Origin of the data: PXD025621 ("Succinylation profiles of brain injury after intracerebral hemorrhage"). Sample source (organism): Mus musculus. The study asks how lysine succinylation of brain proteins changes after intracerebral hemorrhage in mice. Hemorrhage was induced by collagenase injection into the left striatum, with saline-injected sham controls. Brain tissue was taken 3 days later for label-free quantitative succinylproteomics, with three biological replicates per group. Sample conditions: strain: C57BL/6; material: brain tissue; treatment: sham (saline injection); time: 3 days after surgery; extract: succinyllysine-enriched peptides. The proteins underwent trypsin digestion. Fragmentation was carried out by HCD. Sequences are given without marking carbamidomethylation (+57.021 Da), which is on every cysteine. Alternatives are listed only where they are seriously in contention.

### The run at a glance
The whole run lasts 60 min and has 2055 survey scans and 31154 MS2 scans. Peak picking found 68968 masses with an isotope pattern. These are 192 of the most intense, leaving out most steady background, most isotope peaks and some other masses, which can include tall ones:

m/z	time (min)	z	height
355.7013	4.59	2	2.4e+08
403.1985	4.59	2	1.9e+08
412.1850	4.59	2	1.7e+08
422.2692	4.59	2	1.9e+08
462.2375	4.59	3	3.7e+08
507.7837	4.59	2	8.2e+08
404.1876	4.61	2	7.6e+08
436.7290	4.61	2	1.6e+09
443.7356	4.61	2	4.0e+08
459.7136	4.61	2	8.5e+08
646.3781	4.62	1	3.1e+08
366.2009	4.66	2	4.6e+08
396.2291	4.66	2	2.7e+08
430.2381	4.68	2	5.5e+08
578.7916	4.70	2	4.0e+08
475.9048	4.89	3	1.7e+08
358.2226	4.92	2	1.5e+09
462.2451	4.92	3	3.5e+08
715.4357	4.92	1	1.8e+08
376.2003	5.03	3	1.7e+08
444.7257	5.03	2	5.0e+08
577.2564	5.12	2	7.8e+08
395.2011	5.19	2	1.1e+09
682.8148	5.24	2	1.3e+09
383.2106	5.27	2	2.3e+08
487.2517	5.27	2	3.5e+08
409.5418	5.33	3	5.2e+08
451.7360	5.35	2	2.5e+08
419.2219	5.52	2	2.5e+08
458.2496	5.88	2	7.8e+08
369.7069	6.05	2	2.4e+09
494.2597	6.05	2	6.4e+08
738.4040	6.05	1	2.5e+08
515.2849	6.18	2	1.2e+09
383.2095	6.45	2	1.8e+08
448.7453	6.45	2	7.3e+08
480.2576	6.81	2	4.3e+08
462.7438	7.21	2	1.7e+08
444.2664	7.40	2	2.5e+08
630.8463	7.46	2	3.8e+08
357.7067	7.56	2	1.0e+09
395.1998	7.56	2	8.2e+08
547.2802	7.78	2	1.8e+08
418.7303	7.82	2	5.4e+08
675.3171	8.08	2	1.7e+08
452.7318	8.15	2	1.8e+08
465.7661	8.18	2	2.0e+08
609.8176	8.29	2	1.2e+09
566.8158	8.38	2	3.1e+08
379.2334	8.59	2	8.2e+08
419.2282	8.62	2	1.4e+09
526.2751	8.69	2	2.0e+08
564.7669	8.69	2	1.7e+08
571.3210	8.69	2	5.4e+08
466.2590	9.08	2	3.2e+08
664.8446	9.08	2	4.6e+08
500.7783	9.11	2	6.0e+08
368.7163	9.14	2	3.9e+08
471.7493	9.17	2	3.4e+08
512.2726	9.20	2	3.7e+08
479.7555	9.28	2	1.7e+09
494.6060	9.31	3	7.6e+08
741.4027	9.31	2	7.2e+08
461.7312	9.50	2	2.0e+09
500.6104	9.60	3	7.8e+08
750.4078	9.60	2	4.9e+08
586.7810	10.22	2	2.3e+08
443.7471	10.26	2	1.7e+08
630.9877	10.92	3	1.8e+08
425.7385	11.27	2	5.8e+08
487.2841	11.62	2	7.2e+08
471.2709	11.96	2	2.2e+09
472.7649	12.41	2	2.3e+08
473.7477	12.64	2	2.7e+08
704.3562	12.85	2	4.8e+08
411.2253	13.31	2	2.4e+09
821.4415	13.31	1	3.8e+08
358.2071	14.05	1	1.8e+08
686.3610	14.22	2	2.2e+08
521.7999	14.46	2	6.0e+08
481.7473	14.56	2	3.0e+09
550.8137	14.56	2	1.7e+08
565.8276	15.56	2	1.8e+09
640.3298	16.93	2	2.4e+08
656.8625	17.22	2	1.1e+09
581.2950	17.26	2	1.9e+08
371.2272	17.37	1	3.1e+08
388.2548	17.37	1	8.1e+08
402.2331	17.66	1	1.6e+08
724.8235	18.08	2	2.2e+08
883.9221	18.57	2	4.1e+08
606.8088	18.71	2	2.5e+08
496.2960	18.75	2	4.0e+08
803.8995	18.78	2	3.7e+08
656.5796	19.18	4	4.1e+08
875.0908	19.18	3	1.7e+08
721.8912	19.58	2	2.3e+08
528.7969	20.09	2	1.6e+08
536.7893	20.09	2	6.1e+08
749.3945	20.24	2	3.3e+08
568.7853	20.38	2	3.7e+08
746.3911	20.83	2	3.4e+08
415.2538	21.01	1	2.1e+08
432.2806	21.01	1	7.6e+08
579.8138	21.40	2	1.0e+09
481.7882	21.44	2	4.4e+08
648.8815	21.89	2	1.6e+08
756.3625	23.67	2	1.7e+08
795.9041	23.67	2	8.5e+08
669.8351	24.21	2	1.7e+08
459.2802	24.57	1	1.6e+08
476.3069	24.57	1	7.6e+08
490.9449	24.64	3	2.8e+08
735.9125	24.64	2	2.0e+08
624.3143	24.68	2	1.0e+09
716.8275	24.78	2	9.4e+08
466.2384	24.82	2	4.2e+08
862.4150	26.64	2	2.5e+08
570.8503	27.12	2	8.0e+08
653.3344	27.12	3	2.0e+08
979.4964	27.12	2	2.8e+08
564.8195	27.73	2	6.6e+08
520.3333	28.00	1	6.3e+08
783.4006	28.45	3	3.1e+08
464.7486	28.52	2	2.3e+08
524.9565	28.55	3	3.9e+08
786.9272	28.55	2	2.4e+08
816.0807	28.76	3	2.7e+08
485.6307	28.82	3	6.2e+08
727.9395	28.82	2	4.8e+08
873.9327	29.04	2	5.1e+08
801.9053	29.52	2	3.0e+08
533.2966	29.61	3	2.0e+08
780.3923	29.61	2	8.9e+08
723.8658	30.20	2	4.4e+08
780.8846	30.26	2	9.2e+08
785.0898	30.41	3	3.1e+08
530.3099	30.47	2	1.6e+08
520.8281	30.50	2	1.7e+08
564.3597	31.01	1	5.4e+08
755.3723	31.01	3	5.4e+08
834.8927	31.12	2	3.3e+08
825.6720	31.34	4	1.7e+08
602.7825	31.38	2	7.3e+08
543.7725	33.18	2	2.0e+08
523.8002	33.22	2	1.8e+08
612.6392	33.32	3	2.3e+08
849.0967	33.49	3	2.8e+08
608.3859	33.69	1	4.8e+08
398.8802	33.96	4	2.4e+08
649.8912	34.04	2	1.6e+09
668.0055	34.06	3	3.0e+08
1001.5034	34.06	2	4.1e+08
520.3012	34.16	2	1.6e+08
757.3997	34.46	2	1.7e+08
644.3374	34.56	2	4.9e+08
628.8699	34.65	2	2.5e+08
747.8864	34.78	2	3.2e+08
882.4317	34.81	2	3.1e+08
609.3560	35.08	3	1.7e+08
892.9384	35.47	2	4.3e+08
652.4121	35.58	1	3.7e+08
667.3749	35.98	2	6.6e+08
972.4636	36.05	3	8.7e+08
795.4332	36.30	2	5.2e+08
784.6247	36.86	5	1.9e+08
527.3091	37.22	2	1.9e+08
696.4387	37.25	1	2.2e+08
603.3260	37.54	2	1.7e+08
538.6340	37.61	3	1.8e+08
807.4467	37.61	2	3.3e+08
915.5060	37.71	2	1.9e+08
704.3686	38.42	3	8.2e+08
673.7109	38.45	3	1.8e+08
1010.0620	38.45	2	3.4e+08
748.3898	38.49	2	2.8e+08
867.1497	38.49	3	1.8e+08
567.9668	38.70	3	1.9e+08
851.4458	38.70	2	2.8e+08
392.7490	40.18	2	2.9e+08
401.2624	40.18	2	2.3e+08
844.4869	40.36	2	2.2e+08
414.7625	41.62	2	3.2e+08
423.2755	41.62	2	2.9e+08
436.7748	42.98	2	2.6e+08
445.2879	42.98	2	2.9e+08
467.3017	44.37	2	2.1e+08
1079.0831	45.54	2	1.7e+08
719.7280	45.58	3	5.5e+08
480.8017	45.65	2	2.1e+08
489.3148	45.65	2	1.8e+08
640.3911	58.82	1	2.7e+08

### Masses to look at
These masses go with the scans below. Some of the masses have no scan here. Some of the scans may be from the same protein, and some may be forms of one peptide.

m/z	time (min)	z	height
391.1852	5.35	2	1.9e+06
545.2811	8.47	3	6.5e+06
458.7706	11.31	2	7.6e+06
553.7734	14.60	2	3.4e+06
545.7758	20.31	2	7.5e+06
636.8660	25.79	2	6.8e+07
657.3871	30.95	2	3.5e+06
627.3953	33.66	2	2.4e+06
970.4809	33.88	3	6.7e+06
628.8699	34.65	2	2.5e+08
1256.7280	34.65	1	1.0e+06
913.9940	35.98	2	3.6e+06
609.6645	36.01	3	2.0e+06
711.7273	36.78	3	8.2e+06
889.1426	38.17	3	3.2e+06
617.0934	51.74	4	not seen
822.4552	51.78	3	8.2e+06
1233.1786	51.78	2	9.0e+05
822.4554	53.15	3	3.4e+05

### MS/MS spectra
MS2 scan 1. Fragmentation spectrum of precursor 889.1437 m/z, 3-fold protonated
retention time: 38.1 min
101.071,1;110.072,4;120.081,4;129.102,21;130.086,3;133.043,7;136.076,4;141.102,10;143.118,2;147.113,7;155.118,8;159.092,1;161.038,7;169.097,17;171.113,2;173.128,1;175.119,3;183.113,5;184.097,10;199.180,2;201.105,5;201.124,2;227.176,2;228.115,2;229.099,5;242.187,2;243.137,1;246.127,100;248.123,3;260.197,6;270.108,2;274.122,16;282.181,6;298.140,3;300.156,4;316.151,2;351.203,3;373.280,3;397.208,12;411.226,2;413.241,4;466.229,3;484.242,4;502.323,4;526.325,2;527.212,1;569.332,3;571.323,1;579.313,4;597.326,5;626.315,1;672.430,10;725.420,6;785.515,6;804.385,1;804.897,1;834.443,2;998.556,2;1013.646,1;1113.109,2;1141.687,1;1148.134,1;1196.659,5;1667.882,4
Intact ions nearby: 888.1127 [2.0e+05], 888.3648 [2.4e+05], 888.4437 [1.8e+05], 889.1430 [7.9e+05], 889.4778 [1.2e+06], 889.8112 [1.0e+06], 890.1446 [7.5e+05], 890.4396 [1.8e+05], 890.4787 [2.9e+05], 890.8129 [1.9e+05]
Sequences that fit:
  CIPALDSLKPANEDQK[+100.0160]IGIEIIK (0.99)
From: 60 kDa heat shock protein, mitochondrial (Hspd1, P63038)
Ions assigned: y1 +K at 147.113, y2 +I at 260.197, y3 +I at 373.280, y4 +E at 502.323, y6 +GI at 672.430, y7 +I at 785.515, y9 +QK[+100.0160] at 1141.687, y14 at 1667.882, y14++ at 834.443, y17++ +SLK at 998.556, y20++ +ALD at 1148.134, y21++ +P at 1196.659, b2 +CI at 274.122, y1-H2O at 129.102, y1-NH3 at 130.086, y2-H2O at 242.187, a1 at 133.043, a2 at 246.127, int. PA-CO at 141.102, int. IG-CO at 143.118, int. PA at 169.097, int. IG at 171.113, int. SL-CO at 173.128, int. SL-H2O at 183.113, int. II-CO at 199.180, int. SL at 201.124, int. II at 227.176, int. IPA at 282.181, int. LDS-H2O at 298.140, int. ALD at 300.156, int. LDS at 316.151, int. PALD at 397.208, int. IGIE at 413.241, int. PALDS at 484.242, int. PANED at 527.212, int. PALDSL at 597.326, Q immonium at 101.071

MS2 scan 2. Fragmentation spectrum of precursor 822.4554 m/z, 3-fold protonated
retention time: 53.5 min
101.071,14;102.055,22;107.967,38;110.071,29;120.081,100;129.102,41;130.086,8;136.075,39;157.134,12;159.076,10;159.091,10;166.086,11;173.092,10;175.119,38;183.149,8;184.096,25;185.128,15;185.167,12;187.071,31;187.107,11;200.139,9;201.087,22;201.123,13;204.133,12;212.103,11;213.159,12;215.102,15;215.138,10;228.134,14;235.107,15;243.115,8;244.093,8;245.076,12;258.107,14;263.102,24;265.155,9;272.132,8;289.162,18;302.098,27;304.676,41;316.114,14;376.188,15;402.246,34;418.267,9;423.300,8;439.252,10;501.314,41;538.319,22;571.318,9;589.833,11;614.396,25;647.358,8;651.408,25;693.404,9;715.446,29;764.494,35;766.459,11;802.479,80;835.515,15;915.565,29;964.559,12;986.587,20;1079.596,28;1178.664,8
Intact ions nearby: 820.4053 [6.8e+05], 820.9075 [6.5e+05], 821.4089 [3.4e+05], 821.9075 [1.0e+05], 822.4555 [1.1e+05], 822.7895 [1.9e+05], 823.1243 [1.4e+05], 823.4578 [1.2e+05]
Sequences that fit:
  K[+100.0160]PLVIIAEDVDGEALSTLVLNR (0.99)
From: 60 kDa heat shock protein, mitochondrial (Hspd1, P63038)
Ions assigned: y1 +R at 175.119, y2 +N at 289.162, y3 +L at 402.246, y4 +V at 501.314, y5 +L at 614.396, y6 +T at 715.446, y7 +S at 802.479, y8 +L at 915.565, y9 +A at 986.587, b3 +K[+100.0160]PL at 439.252, b4 +V at 538.319, b5 +I at 651.408, b6 +I at 764.494, b7 +A at 835.515, b7++ at 418.267, b8 +E at 964.559, b9 +D at 1079.596, b10 +V at 1178.664, b10++ at 589.833, b11++ +D at 647.358, y2-NH3 at 272.132, a1 at 201.123, int. GEA at 258.107, int. DGE at 302.098, int. AED at 316.114, E immonium at 102.055

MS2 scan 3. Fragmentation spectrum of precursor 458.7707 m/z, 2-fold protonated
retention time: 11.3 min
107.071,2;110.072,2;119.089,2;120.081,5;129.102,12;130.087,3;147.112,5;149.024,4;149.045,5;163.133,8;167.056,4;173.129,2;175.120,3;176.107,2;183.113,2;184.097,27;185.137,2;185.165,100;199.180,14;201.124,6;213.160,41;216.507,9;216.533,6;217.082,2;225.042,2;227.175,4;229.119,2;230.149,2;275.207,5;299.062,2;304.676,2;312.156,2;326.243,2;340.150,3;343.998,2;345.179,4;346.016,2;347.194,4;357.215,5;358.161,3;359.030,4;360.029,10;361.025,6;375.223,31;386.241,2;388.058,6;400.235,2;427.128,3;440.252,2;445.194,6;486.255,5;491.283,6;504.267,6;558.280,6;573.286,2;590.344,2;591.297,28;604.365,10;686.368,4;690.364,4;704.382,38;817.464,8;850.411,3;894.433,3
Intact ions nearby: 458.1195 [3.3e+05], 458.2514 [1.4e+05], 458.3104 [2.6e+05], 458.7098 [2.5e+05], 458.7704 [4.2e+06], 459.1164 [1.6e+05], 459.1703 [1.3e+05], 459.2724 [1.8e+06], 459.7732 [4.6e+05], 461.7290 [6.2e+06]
Sequences that fit:
  VLLSEK[+100.0160]K (0.99)
From: 60 kDa heat shock protein, mitochondrial (Hspd1, P63038)
Ions assigned: y1 +K at 147.112, y2 +K[+100.0160] at 375.223, y3 +E at 504.267, y4 +S at 591.297, y5 +L at 704.382, y6 +L at 817.464, b2 +VL at 213.160, b3 +L at 326.243, y1-H2O at 129.102, y1-NH3 at 130.087, y2-H2O at 357.215, y3-H2O at 486.255, y4-H2O at 573.286, y5-H2O at 686.368, y6-H2O++ at 400.235, a2 at 185.165, int. LS-CO at 173.129, int. LS-H2O at 183.113, int. LL-CO at 199.180, int. LS at 201.124, int. SE at 217.082, int. LL at 227.175, int. EK[+100.0160]-H2O at 340.150, int. EK[+100.0160] at 358.161, int. SEK[+100.0160] at 445.194, int. LSEK[+100.0160] at 558.280

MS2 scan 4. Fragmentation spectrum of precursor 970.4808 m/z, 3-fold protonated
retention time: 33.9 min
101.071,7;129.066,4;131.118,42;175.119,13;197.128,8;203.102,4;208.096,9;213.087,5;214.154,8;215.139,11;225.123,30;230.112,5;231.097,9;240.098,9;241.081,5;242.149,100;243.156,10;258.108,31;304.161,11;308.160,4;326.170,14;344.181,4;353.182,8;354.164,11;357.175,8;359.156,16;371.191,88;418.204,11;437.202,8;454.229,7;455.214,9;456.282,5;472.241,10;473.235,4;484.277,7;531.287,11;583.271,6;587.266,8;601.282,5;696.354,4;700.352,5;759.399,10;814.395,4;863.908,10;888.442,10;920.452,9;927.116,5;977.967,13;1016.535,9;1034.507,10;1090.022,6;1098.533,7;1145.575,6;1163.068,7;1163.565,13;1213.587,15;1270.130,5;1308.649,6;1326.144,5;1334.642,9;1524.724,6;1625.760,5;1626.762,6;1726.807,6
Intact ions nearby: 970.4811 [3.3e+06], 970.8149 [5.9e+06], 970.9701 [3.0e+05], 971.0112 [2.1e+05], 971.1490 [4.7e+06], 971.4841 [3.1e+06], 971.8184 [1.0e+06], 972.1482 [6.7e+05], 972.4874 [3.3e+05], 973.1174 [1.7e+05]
Sequences that fit:
  IQEITEQLDITTSEYEKEK[+100.0160]LNER (0.99)
From: 60 kDa heat shock protein, mitochondrial (Hspd1, P63038)
Ions assigned: y1 +R at 175.119, y2 +E at 304.161, y3 +N at 418.204, y4 +L at 531.287, y5 +K[+100.0160] at 759.399, y6 +E at 888.442, y7 +K at 1016.535, y8 +E at 1145.575, y9 +Y at 1308.649, y11 +SE at 1524.724, y12 +T at 1625.760, y13 +T at 1726.807, y13++ at 863.908, y14++ +I at 920.452, y15++ +D at 977.967, y16++ +L at 1034.507, y17++ +Q at 1098.533, y18++ +E at 1163.068, y19++ +T at 1213.587, y20++ +I at 1270.130, y21++ +E at 1334.642, b2 +IQ at 242.149, b3 +E at 371.191, b4 +I at 484.277, y17-NH3++ at 1090.022, y21-NH3++ at 1326.144, b2-NH3 at 225.123, b3-H2O at 353.182, b3-NH3 at 354.164, b6-H2O at 696.354, a2 at 214.154, a4 at 456.282, int. IT-H2O at 197.128, int. TT at 203.102, int. TE-H2O at 213.087, int. IT at 215.139, int. QE-CO at 230.112, int. TE at 231.097, int. QE-H2O at 240.098, int. QE at 258.108, int. EIT-H2O at 326.170, int. EIT at 344.181, int. QLD at 357.175, int. TEQ at 359.156, int. QEIT at 472.241, Q immonium at 101.071, y18++ isotope at 1163.565, y12 isotope at 1626.762

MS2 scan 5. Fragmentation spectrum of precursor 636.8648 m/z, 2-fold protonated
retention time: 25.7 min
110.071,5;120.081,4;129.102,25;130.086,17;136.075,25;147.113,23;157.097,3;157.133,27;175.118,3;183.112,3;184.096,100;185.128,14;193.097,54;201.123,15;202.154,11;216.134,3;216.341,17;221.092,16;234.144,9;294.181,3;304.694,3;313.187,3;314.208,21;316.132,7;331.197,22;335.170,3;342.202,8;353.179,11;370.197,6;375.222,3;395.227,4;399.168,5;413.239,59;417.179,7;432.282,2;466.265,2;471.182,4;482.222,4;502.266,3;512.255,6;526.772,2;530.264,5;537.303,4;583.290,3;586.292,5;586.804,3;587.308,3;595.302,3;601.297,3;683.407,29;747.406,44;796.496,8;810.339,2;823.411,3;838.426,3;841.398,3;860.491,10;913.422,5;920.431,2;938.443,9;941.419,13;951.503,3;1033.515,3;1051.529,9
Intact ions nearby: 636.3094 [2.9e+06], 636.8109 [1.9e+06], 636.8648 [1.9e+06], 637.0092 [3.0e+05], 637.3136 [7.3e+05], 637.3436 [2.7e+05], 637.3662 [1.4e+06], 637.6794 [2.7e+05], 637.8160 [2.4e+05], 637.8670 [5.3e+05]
Sequences that fit:
  ALK[+100.0160]IPAM[+15.9949]TIAK (0.99)
From: 60 kDa heat shock protein, mitochondrial (Hspd1, P63038)
Ions assigned: y1 +K at 147.113, y4 +TIA at 432.282, y7 +PAM[+15.9949] at 747.406, y8 +I at 860.491, b2 +AL at 185.128, b3 +K[+100.0160] at 413.239, y1-H2O at 129.102, y1-NH3 at 130.086, y2-NH3 at 201.123, y3-NH3 at 314.208, y7-CH4SO at 683.407, y8-CH4SO at 796.496, b3-H2O at 395.227, a2 at 157.133, int. PAM[+15.9949] at 316.132, int. PAM[+15.9949]T at 417.179, int. PAM[+15.9949]TI at 530.264, int. PAM[+15.9949]TIA at 601.297

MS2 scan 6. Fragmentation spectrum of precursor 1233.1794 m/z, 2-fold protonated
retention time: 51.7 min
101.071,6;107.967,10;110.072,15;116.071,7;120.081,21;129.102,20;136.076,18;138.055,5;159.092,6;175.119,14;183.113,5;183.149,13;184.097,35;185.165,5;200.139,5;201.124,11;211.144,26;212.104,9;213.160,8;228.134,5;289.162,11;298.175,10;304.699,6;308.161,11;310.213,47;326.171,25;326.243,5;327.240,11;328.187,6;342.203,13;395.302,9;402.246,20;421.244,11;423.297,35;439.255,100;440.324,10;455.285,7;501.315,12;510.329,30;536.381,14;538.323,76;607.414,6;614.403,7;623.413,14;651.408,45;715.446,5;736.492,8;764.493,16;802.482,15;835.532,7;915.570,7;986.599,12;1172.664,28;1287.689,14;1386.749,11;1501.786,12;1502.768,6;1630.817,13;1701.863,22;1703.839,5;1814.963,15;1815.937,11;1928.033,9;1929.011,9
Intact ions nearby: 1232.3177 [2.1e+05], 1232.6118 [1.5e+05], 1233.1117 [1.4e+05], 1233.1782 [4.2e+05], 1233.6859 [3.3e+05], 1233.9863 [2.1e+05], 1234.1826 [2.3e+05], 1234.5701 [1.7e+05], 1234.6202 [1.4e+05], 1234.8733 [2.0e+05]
Same neutral mass as scan 2, at another charge, but 2 min earlier. Recurring here: that scan's y2, y3, y4, y5, y6, y7, y8 and y9.
Sequences that fit:
  K[+100.0160]PLVIIAEDVDGEALSTLVLNR (0.99)
From: 60 kDa heat shock protein, mitochondrial (Hspd1, P63038)
Ions assigned: y1 +R at 175.119, y2 +N at 289.162, y3 +L at 402.246, y4 +V at 501.315, y5 +L at 614.403, y6 +T at 715.446, y7 +S at 802.482, y8 +L at 915.570, y9 +A at 986.599, y11 +GE at 1172.664, y12 +D at 1287.689, y13 +V at 1386.749, y14 +D at 1501.786, y15 +E at 1630.817, y16 +A at 1701.863, y17 +I at 1814.963, y18 +I at 1928.033, b2 +K[+100.0160]P at 326.171, b3 +L at 439.255, b4 +V at 538.323, b5 +I at 651.408, b6 +I at 764.493, b7 +A at 835.532, b2-H2O at 308.161, b3-H2O at 421.244, a1 at 201.124, a2 at 298.175, a4 at 510.329, a5 at 623.413, a6 at 736.492, int. PL-CO at 183.149, int. LV-CO at 185.165, int. LN-CO at 200.139, int. PL at 211.144, int. LV at 213.160, int. LN at 228.134, int. PLV at 310.213, int. LVI at 326.243, int. PLVI at 423.297, int. PLVII at 536.381, int. PLVIIA at 607.414

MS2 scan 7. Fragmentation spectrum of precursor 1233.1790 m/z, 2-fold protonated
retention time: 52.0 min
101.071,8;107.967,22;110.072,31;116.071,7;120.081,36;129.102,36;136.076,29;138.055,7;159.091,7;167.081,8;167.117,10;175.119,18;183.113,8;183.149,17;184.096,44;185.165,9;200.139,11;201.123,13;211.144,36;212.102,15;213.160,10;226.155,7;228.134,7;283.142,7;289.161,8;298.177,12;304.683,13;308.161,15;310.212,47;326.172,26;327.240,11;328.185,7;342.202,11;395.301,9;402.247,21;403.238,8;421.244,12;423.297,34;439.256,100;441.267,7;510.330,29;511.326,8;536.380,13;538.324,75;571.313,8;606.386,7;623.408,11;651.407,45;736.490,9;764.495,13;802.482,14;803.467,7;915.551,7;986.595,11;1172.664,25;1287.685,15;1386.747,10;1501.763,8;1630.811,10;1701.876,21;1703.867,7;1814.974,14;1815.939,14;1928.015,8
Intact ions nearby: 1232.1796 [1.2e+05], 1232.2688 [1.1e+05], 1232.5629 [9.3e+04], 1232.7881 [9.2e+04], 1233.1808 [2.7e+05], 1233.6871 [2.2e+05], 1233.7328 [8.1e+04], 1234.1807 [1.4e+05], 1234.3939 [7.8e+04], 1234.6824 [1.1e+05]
The same precursor as scan 6 and at about the same time. Shared peaks include scan 6's y11, y12, y13, y14, y15, y16, y17 and y18.
Sequences that fit:
  K[+100.0160]PLVIIAEDVDGEALSTLVLNR (0.99)
From: 60 kDa heat shock protein, mitochondrial (Hspd1, P63038)
Ions assigned: y1 +R at 175.119, y2 +N at 289.161, y3 +L at 402.247, y7 at 802.482, y8 +L at 915.551, y9 +A at 986.595, y11 +GE at 1172.664, y12 +D at 1287.685, y13 +V at 1386.747, y14 +D at 1501.763, y15 +E at 1630.811, y16 +A at 1701.876, y17 +I at 1814.974, y18 +I at 1928.015, b2 +K[+100.0160]P at 326.172, b3 +L at 439.256, b4 +V at 538.324, b5 +I at 651.407, b6 +I at 764.495, b2-H2O at 308.161, b3-H2O at 421.244, a1 at 201.123, a2 at 298.177, a4 at 510.330, a5 at 623.408, int. PL-CO at 183.149, int. LV-CO at 185.165, int. LN-CO at 200.139, int. PL at 211.144, int. LV at 213.160, int. LN at 228.134, int. PLV at 310.212, int. PLVI at 423.297, int. PLVII at 536.380

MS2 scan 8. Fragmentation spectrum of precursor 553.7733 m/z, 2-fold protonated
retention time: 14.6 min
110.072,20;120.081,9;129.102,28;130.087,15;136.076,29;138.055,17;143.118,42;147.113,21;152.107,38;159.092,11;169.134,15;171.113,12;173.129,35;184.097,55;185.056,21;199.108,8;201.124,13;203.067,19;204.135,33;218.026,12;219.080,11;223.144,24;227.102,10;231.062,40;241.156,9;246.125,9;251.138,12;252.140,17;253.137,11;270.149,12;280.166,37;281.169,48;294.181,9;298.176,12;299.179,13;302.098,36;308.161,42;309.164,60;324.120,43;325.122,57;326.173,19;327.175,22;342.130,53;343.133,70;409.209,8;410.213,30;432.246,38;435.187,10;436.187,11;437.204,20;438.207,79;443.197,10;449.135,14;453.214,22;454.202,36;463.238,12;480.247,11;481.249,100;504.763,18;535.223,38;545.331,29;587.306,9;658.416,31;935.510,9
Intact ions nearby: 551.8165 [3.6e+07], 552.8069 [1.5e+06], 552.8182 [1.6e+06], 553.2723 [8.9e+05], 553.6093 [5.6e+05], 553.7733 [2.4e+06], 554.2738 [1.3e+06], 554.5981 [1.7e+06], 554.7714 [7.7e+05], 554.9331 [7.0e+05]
Sequences that fit:
  DDAM[+15.9949]LLK[+100.0160]GK (0.99)
From: 60 kDa heat shock protein, mitochondrial (Hspd1, P63038)
Ions assigned: y1 +K at 147.113, y2 +G at 204.135, y3 +K[+100.0160] at 432.246, y4 +L at 545.331, y5 +L at 658.416, b2 +DD at 231.062, b3 +A at 302.098, b4 +M[+15.9949] at 449.135, y1-H2O at 129.102, y1-NH3 at 130.087, a2 at 203.067

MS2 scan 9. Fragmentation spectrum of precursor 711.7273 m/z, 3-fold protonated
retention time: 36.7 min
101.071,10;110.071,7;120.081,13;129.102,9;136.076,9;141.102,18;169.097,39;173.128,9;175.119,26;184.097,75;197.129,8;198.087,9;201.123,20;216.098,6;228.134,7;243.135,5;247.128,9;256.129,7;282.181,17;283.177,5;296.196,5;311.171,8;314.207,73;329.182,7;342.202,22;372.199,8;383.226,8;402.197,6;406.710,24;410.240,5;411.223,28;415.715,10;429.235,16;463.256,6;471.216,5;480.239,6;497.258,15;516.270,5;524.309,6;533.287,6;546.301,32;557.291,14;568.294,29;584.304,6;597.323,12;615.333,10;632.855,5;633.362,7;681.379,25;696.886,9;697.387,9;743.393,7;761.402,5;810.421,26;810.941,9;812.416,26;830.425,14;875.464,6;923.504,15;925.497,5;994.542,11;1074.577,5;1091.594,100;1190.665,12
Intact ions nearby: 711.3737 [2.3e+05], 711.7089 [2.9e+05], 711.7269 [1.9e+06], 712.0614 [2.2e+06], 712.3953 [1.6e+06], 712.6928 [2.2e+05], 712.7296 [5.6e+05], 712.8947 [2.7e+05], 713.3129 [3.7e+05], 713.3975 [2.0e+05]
Sequences that fit:
  K[+100.0160]ISSVQSIVPALEIANAHR (0.99)
From: 60 kDa heat shock protein, mitochondrial (Hspd1, P63038)
Ions assigned: y1 +R at 175.119, y4 +NAH at 497.258, y5 +A at 568.294, y6 +I at 681.379, y7 +E at 810.421, y8 +L at 923.504, y9 +A at 994.542, y10 +P at 1091.594, y10++ at 546.301, y11 +V at 1190.665, b2 +K[+100.0160]I at 342.202, b3 +S at 429.235, b4 +S at 516.270, b5 +V at 615.333, b6 +Q at 743.393, b6++ at 372.199, b7 +S at 830.425, b7++ at 415.715, y10-NH3 at 1074.577, b3-H2O at 411.223, b5-H2O at 597.323, b7-H2O at 812.416, b7-H2O++ at 406.710, b8-H2O at 925.497, b8-H2O++ at 463.256, a1 at 201.123, a2 at 314.207, int. PA-CO at 141.102, int. PA at 169.097, int. VP at 197.129, int. QS-H2O at 198.087, int. QS at 216.098, int. VQ at 228.134, int. LE at 243.135, int. PAL at 282.181, int. QSI-H2O at 311.171, int. QSI at 329.182, int. SSVQ at 402.197, int. PALEI at 524.309, Q immonium at 101.071, H immonium at 110.071

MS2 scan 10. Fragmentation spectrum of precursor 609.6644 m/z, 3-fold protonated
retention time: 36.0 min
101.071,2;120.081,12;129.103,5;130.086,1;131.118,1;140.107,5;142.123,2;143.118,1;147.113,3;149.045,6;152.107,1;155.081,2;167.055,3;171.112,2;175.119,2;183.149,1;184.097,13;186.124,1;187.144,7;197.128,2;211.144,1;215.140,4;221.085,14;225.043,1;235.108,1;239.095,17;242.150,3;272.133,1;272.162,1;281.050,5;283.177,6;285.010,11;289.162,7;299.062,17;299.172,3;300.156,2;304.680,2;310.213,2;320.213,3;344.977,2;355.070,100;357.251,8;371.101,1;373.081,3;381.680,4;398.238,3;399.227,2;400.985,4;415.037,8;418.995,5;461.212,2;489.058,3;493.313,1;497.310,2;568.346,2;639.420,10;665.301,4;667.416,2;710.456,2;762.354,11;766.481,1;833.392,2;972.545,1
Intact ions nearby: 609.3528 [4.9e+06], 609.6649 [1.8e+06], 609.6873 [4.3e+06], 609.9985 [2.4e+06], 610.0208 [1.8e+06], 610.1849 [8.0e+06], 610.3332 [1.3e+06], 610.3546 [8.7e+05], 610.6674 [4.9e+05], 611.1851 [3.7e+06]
Sequences that fit:
  VGLQVVAVK[+100.0160]APGFGDNR (0.99)
From: 60 kDa heat shock protein, mitochondrial (Hspd1, P63038)
Ions assigned: y1 +R at 175.119, y2 +N at 289.162, y4 +GD at 461.212, y6 +GF at 665.301, y7 +P at 762.354, y7++ at 381.680, y8 +A at 833.392, b4 at 398.238, b5 +V at 497.310, b7 +VA at 667.416, b8 +V at 766.481, y2-NH3 at 272.133, a2 at 129.103, a7 at 639.420, Q immonium at 101.071, F immonium at 120.081

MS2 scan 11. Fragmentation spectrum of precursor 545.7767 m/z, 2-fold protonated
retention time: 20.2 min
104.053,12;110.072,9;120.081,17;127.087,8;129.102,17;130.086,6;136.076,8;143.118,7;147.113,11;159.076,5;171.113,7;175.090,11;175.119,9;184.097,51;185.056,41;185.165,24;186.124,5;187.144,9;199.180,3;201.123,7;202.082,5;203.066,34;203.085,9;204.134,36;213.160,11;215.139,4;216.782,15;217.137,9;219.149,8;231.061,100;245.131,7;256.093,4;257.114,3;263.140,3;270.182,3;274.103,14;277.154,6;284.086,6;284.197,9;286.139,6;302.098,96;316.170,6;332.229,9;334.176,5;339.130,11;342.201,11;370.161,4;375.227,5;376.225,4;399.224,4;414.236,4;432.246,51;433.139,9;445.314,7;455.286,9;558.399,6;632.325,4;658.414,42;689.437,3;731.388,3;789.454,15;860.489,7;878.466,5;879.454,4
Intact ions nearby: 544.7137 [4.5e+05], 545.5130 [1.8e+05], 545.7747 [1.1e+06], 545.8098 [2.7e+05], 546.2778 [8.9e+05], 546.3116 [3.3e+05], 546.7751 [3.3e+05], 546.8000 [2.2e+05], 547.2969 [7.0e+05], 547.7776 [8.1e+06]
Compared with scan 8, the neutral mass is about 15.99 Da lighter. Recurring here: that scan's b2, b3, y1, y2, y3 and y5. Moved by the same mass: that scan's b4 to 433.139.
Sequences that fit:
  DDAMLLK[+100.0160]GK (0.99)
From: 60 kDa heat shock protein, mitochondrial (Hspd1, P63038)
Ions assigned: y1 +K at 147.113, y2 +G at 204.134, y3 +K[+100.0160] at 432.246, y5 +LL at 658.414, y6 +M at 789.454, y7 +A at 860.489, b2 +DD at 231.061, b3 +A at 302.098, b4 +M at 433.139, y1-H2O at 129.102, y1-NH3 at 130.086, y2-H2O at 186.124, y3-H2O at 414.236, b3-H2O at 284.086, a2 at 203.066, a3 at 274.103, int. AM-CO at 175.090, int. AM at 203.085, int. ML-CO at 217.137, int. ML at 245.131, int. K[+100.0160]G at 286.139, int. AML at 316.170, int. LK[+100.0160] at 342.201, int. LK[+100.0160]G at 399.224, int. LLK[+100.0160] at 455.286, M immonium at 104.053

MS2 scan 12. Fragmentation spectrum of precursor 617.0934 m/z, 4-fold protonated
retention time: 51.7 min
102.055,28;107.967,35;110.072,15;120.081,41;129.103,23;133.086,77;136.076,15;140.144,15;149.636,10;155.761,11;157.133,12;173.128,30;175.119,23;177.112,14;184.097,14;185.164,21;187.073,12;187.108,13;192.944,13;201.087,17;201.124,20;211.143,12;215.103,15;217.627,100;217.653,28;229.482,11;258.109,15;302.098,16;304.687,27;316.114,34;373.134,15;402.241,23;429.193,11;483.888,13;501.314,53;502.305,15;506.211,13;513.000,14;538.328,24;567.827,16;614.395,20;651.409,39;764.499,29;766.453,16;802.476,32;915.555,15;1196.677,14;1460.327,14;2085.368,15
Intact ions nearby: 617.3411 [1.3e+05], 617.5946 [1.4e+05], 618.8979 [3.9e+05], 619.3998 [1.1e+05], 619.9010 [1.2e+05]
The same neutral mass as scan 2, at another charge, but 2 min earlier. Shared peaks include scan 2's b5, b6, y1, y3, y4, y5, y7 and y8.
Sequences that fit:
  K[+100.0160]PLVIIAEDVDGEALSTLVLNR (0.90)
From: 60 kDa heat shock protein, mitochondrial (Hspd1, P63038)
Ions assigned: y1 +R at 175.119, y3 +LN at 402.241, y4 +V at 501.314, y5 +L at 614.395, y7 +ST at 802.476, y8 +L at 915.555, b4 at 538.328, b5 +I at 651.409, b6 +I at 764.499, a1 at 201.124, int. GEA at 258.109, int. DGE at 302.098, int. AED at 316.114, int. DGEA at 373.134, E immonium at 102.055

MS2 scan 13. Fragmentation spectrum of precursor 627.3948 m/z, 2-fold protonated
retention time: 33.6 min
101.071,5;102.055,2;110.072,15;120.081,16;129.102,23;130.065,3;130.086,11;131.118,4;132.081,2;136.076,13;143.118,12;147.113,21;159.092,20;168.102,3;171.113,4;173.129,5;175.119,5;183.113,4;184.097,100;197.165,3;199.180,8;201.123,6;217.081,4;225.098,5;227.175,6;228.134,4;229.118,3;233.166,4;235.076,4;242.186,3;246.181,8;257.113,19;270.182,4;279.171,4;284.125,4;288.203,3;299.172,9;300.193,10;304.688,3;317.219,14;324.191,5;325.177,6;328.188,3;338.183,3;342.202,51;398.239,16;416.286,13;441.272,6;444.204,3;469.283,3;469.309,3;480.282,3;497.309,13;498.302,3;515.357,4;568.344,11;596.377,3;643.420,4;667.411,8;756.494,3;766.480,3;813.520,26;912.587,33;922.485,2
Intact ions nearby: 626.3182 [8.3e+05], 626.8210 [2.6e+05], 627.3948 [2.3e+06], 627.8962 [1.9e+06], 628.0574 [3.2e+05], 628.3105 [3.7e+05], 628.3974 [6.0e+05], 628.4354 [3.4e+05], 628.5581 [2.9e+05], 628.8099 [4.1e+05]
Sequences that fit:
  LK[+100.0160]VGLQVVAVK (0.99)
From: 60 kDa heat shock protein, mitochondrial (Hspd1, P63038)
Ions assigned: y1 +K at 147.113, y2 +V at 246.181, y3 +A at 317.219, y4 +V at 416.286, y5 +V at 515.357, y6 +Q at 643.420, y7 +L at 756.494, y8 +G at 813.520, y9 +V at 912.587, b2 +LK[+100.0160] at 342.202, b3 +V at 441.272, b8++ at 469.283, y1-H2O at 129.102, y1-NH3 at 130.086, y3-NH3 at 300.193, b2-H2O at 324.191, b2-NH3 at 325.177, b4-H2O at 480.282, int. VGL at 270.182, int. GLQ at 299.172, int. VGLQ at 398.239, Q immonium at 101.071

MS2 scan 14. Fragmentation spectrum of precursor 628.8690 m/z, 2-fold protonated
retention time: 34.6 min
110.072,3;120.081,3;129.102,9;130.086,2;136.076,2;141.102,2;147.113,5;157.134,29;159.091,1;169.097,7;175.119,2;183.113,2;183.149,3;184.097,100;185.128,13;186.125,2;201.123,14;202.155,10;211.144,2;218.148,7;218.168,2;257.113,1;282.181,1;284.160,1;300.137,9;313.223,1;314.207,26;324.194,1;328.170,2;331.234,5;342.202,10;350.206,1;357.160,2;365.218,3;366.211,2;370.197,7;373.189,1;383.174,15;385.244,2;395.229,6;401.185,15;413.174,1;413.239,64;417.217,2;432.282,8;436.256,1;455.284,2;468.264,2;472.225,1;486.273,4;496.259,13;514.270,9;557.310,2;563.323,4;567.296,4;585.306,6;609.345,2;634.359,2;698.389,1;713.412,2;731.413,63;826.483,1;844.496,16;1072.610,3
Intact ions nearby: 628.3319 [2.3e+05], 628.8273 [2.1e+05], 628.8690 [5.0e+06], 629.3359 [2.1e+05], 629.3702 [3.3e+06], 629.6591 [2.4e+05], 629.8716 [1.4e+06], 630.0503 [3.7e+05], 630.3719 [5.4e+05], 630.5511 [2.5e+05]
Compared with scan 5, the neutral mass is about 15.99 Da lighter. Recurring here: that scan's b2, b3, y1 and y4. Shifted by that mass: that scan's y7 to 731.413, y8 to 844.496.
Sequences that fit:
  ALK[+100.0160]IPAMTIAK (0.99)
From: 60 kDa heat shock protein, mitochondrial (Hspd1, P63038)
Ions assigned: y1 +K at 147.113, y2 +A at 218.148, y3 +I at 331.234, y4 +T at 432.282, y5 +M at 563.323, y6 +A at 634.359, y7 +P at 731.413, y7++ at 366.211, y8 +I at 844.496, y9 +K[+100.0160] at 1072.610, b2 +AL at 185.128, b3 +K[+100.0160] at 413.239, y1-H2O at 129.102, y1-NH3 at 130.086, y2-NH3 at 201.123, y3-H2O at 313.223, y3-NH3 at 314.207, y8-H2O at 826.483, b3-H2O at 395.229, a2 at 157.134, a3 at 385.244, int. PA-CO at 141.102, int. PA at 169.097, int. IP-CO at 183.149, int. IP at 211.144, int. IPA at 282.181, int. PAM at 300.137, int. LK[+100.0160] at 342.202, int. PAMT at 401.185, int. AMTI at 417.217, int. LK[+100.0160]I at 455.284, int. PAMTI at 514.270, int. PAMTIA at 585.306

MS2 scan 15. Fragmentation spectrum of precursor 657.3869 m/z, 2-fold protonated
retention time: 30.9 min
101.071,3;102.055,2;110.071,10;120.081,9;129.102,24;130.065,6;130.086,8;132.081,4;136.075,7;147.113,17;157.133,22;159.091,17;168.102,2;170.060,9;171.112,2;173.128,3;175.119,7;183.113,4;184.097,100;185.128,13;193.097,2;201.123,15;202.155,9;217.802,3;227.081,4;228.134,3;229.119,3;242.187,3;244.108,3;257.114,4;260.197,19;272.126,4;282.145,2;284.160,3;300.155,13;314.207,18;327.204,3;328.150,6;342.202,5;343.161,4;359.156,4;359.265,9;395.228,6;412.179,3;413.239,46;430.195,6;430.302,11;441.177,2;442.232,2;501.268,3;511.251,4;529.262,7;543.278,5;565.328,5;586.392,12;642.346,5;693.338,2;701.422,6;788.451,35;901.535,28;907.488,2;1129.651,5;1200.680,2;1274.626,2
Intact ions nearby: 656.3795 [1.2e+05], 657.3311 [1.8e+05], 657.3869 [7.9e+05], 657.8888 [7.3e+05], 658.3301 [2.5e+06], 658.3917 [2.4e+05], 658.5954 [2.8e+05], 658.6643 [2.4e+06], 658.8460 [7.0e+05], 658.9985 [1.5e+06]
Sequences that fit:
  LAK[+100.0160]LSDGVAVLK (0.99)
From: 60 kDa heat shock protein, mitochondrial (Hspd1, P63038)
Ions assigned: y1 +K at 147.113, y2 +L at 260.197, y3 +V at 359.265, y4 +A at 430.302, y6 +GV at 586.392, y7 +D at 701.422, y8 +S at 788.451, y9 +L at 901.535, y10 +K[+100.0160] at 1129.651, y10++ at 565.328, y11 +A at 1200.680, b2 +LA at 185.128, b3 +K[+100.0160] at 413.239, y1-H2O at 129.102, y1-NH3 at 130.086, y2-H2O at 242.187, b3-H2O at 395.228, a2 at 157.133, int. VA at 171.112, int. LS-CO at 173.128, int. LS-H2O at 183.113, int. LS at 201.123, int. GVA at 228.134, int. DGV at 272.126, int. AK[+100.0160] at 300.155, int. K[+100.0160]L-CO at 314.207, int. GVAV at 327.204, int. K[+100.0160]L at 342.202, int. DGVA at 343.161, int. SDGV at 359.156

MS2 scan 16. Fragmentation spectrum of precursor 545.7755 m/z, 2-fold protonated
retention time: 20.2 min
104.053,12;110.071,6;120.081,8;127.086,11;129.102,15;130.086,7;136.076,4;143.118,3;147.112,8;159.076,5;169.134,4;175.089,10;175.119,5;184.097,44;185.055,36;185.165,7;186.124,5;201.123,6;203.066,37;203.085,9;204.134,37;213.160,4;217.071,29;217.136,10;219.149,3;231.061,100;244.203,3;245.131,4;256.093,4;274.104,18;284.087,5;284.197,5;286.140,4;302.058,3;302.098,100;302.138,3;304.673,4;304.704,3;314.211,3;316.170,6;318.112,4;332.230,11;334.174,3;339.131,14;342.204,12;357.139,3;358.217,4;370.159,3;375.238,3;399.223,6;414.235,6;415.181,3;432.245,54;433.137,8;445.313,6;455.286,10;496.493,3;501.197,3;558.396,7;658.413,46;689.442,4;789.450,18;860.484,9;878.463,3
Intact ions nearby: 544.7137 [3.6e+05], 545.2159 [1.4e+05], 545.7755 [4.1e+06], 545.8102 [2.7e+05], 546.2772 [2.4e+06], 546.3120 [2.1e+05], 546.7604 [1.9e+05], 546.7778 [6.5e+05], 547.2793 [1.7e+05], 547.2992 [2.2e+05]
The same precursor as scan 11 and at about the same time. Shared peaks include that scan's b3, b4, y1, y2, y3, y5, y6 and y7.
Sequences that fit:
  DDAMLLK[+100.0160]GK (0.99)
From: 60 kDa heat shock protein, mitochondrial (Hspd1, P63038)
Ions assigned: y1 +K at 147.112, y2 +G at 204.134, y3 +K[+100.0160] at 432.245, y5 +LL at 658.413, y6 +M at 789.450, y7 +A at 860.484, b2 +DD at 231.061, b3 +A at 302.098, b4 +M at 433.137, y1-H2O at 129.102, y1-NH3 at 130.086, y2-H2O at 186.124, y3-H2O at 414.235, b3-H2O at 284.087, a2 at 203.066, a3 at 274.104, int. AM-CO at 175.089, int. AM at 203.085, int. ML-CO at 217.136, int. ML at 245.131, int. K[+100.0160]G at 286.140, int. AML at 316.170, int. DAM at 318.112, int. LK[+100.0160] at 342.204, int. MLL at 358.217, int. LK[+100.0160]G at 399.223, int. LLK[+100.0160] at 455.286, M immonium at 104.053

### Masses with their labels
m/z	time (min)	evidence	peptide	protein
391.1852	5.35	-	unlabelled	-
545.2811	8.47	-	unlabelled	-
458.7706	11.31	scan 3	VLLSEK[+100.0160]K	Hspd1
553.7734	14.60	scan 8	DDAM[+15.9949]LLK[+100.0160]GK	Hspd1
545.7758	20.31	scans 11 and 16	DDAMLLK[+100.0160]GK	Hspd1
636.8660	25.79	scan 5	ALK[+100.0160]IPAM[+15.9949]TIAK	Hspd1
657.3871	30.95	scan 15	LAK[+100.0160]LSDGVAVLK	Hspd1
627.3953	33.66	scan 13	LK[+100.0160]VGLQVVAVK	Hspd1
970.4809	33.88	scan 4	IQEITEQLDITTSEYEKEK[+100.0160]LNER	Hspd1
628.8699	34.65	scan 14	ALK[+100.0160]IPAMTIAK	Hspd1
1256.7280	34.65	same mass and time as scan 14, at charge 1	ALK[+100.0160]IPAMTIAK	Hspd1
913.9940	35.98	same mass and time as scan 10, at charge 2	VGLQVVAVK[+100.0160]APGFGDNR	Hspd1
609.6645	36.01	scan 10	VGLQVVAVK[+100.0160]APGFGDNR	Hspd1
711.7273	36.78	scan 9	K[+100.0160]ISSVQSIVPALEIANAHR	Hspd1
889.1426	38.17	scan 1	CIPALDSLKPANEDQK[+100.0160]IGIEIIK	Hspd1
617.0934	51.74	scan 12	K[+100.0160]PLVIIAEDVDGEALSTLVLNR	Hspd1
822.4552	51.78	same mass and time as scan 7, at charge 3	K[+100.0160]PLVIIAEDVDGEALSTLVLNR	Hspd1
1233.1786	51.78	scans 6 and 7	K[+100.0160]PLVIIAEDVDGEALSTLVLNR	Hspd1
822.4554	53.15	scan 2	K[+100.0160]PLVIIAEDVDGEALSTLVLNR	Hspd1

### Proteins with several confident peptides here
- Scans 1, 2, 3, 4, 5, 6, 7, 8, 9, 10, 11, 12, 13, 14, 15 and 16: 10 peptides of 60 kDa heat shock protein, mitochondrial (Hspd1, P63038). These scans cover residues 244-309, 353-361, 371-405, 447-469 and 471-481 of its 573 residues.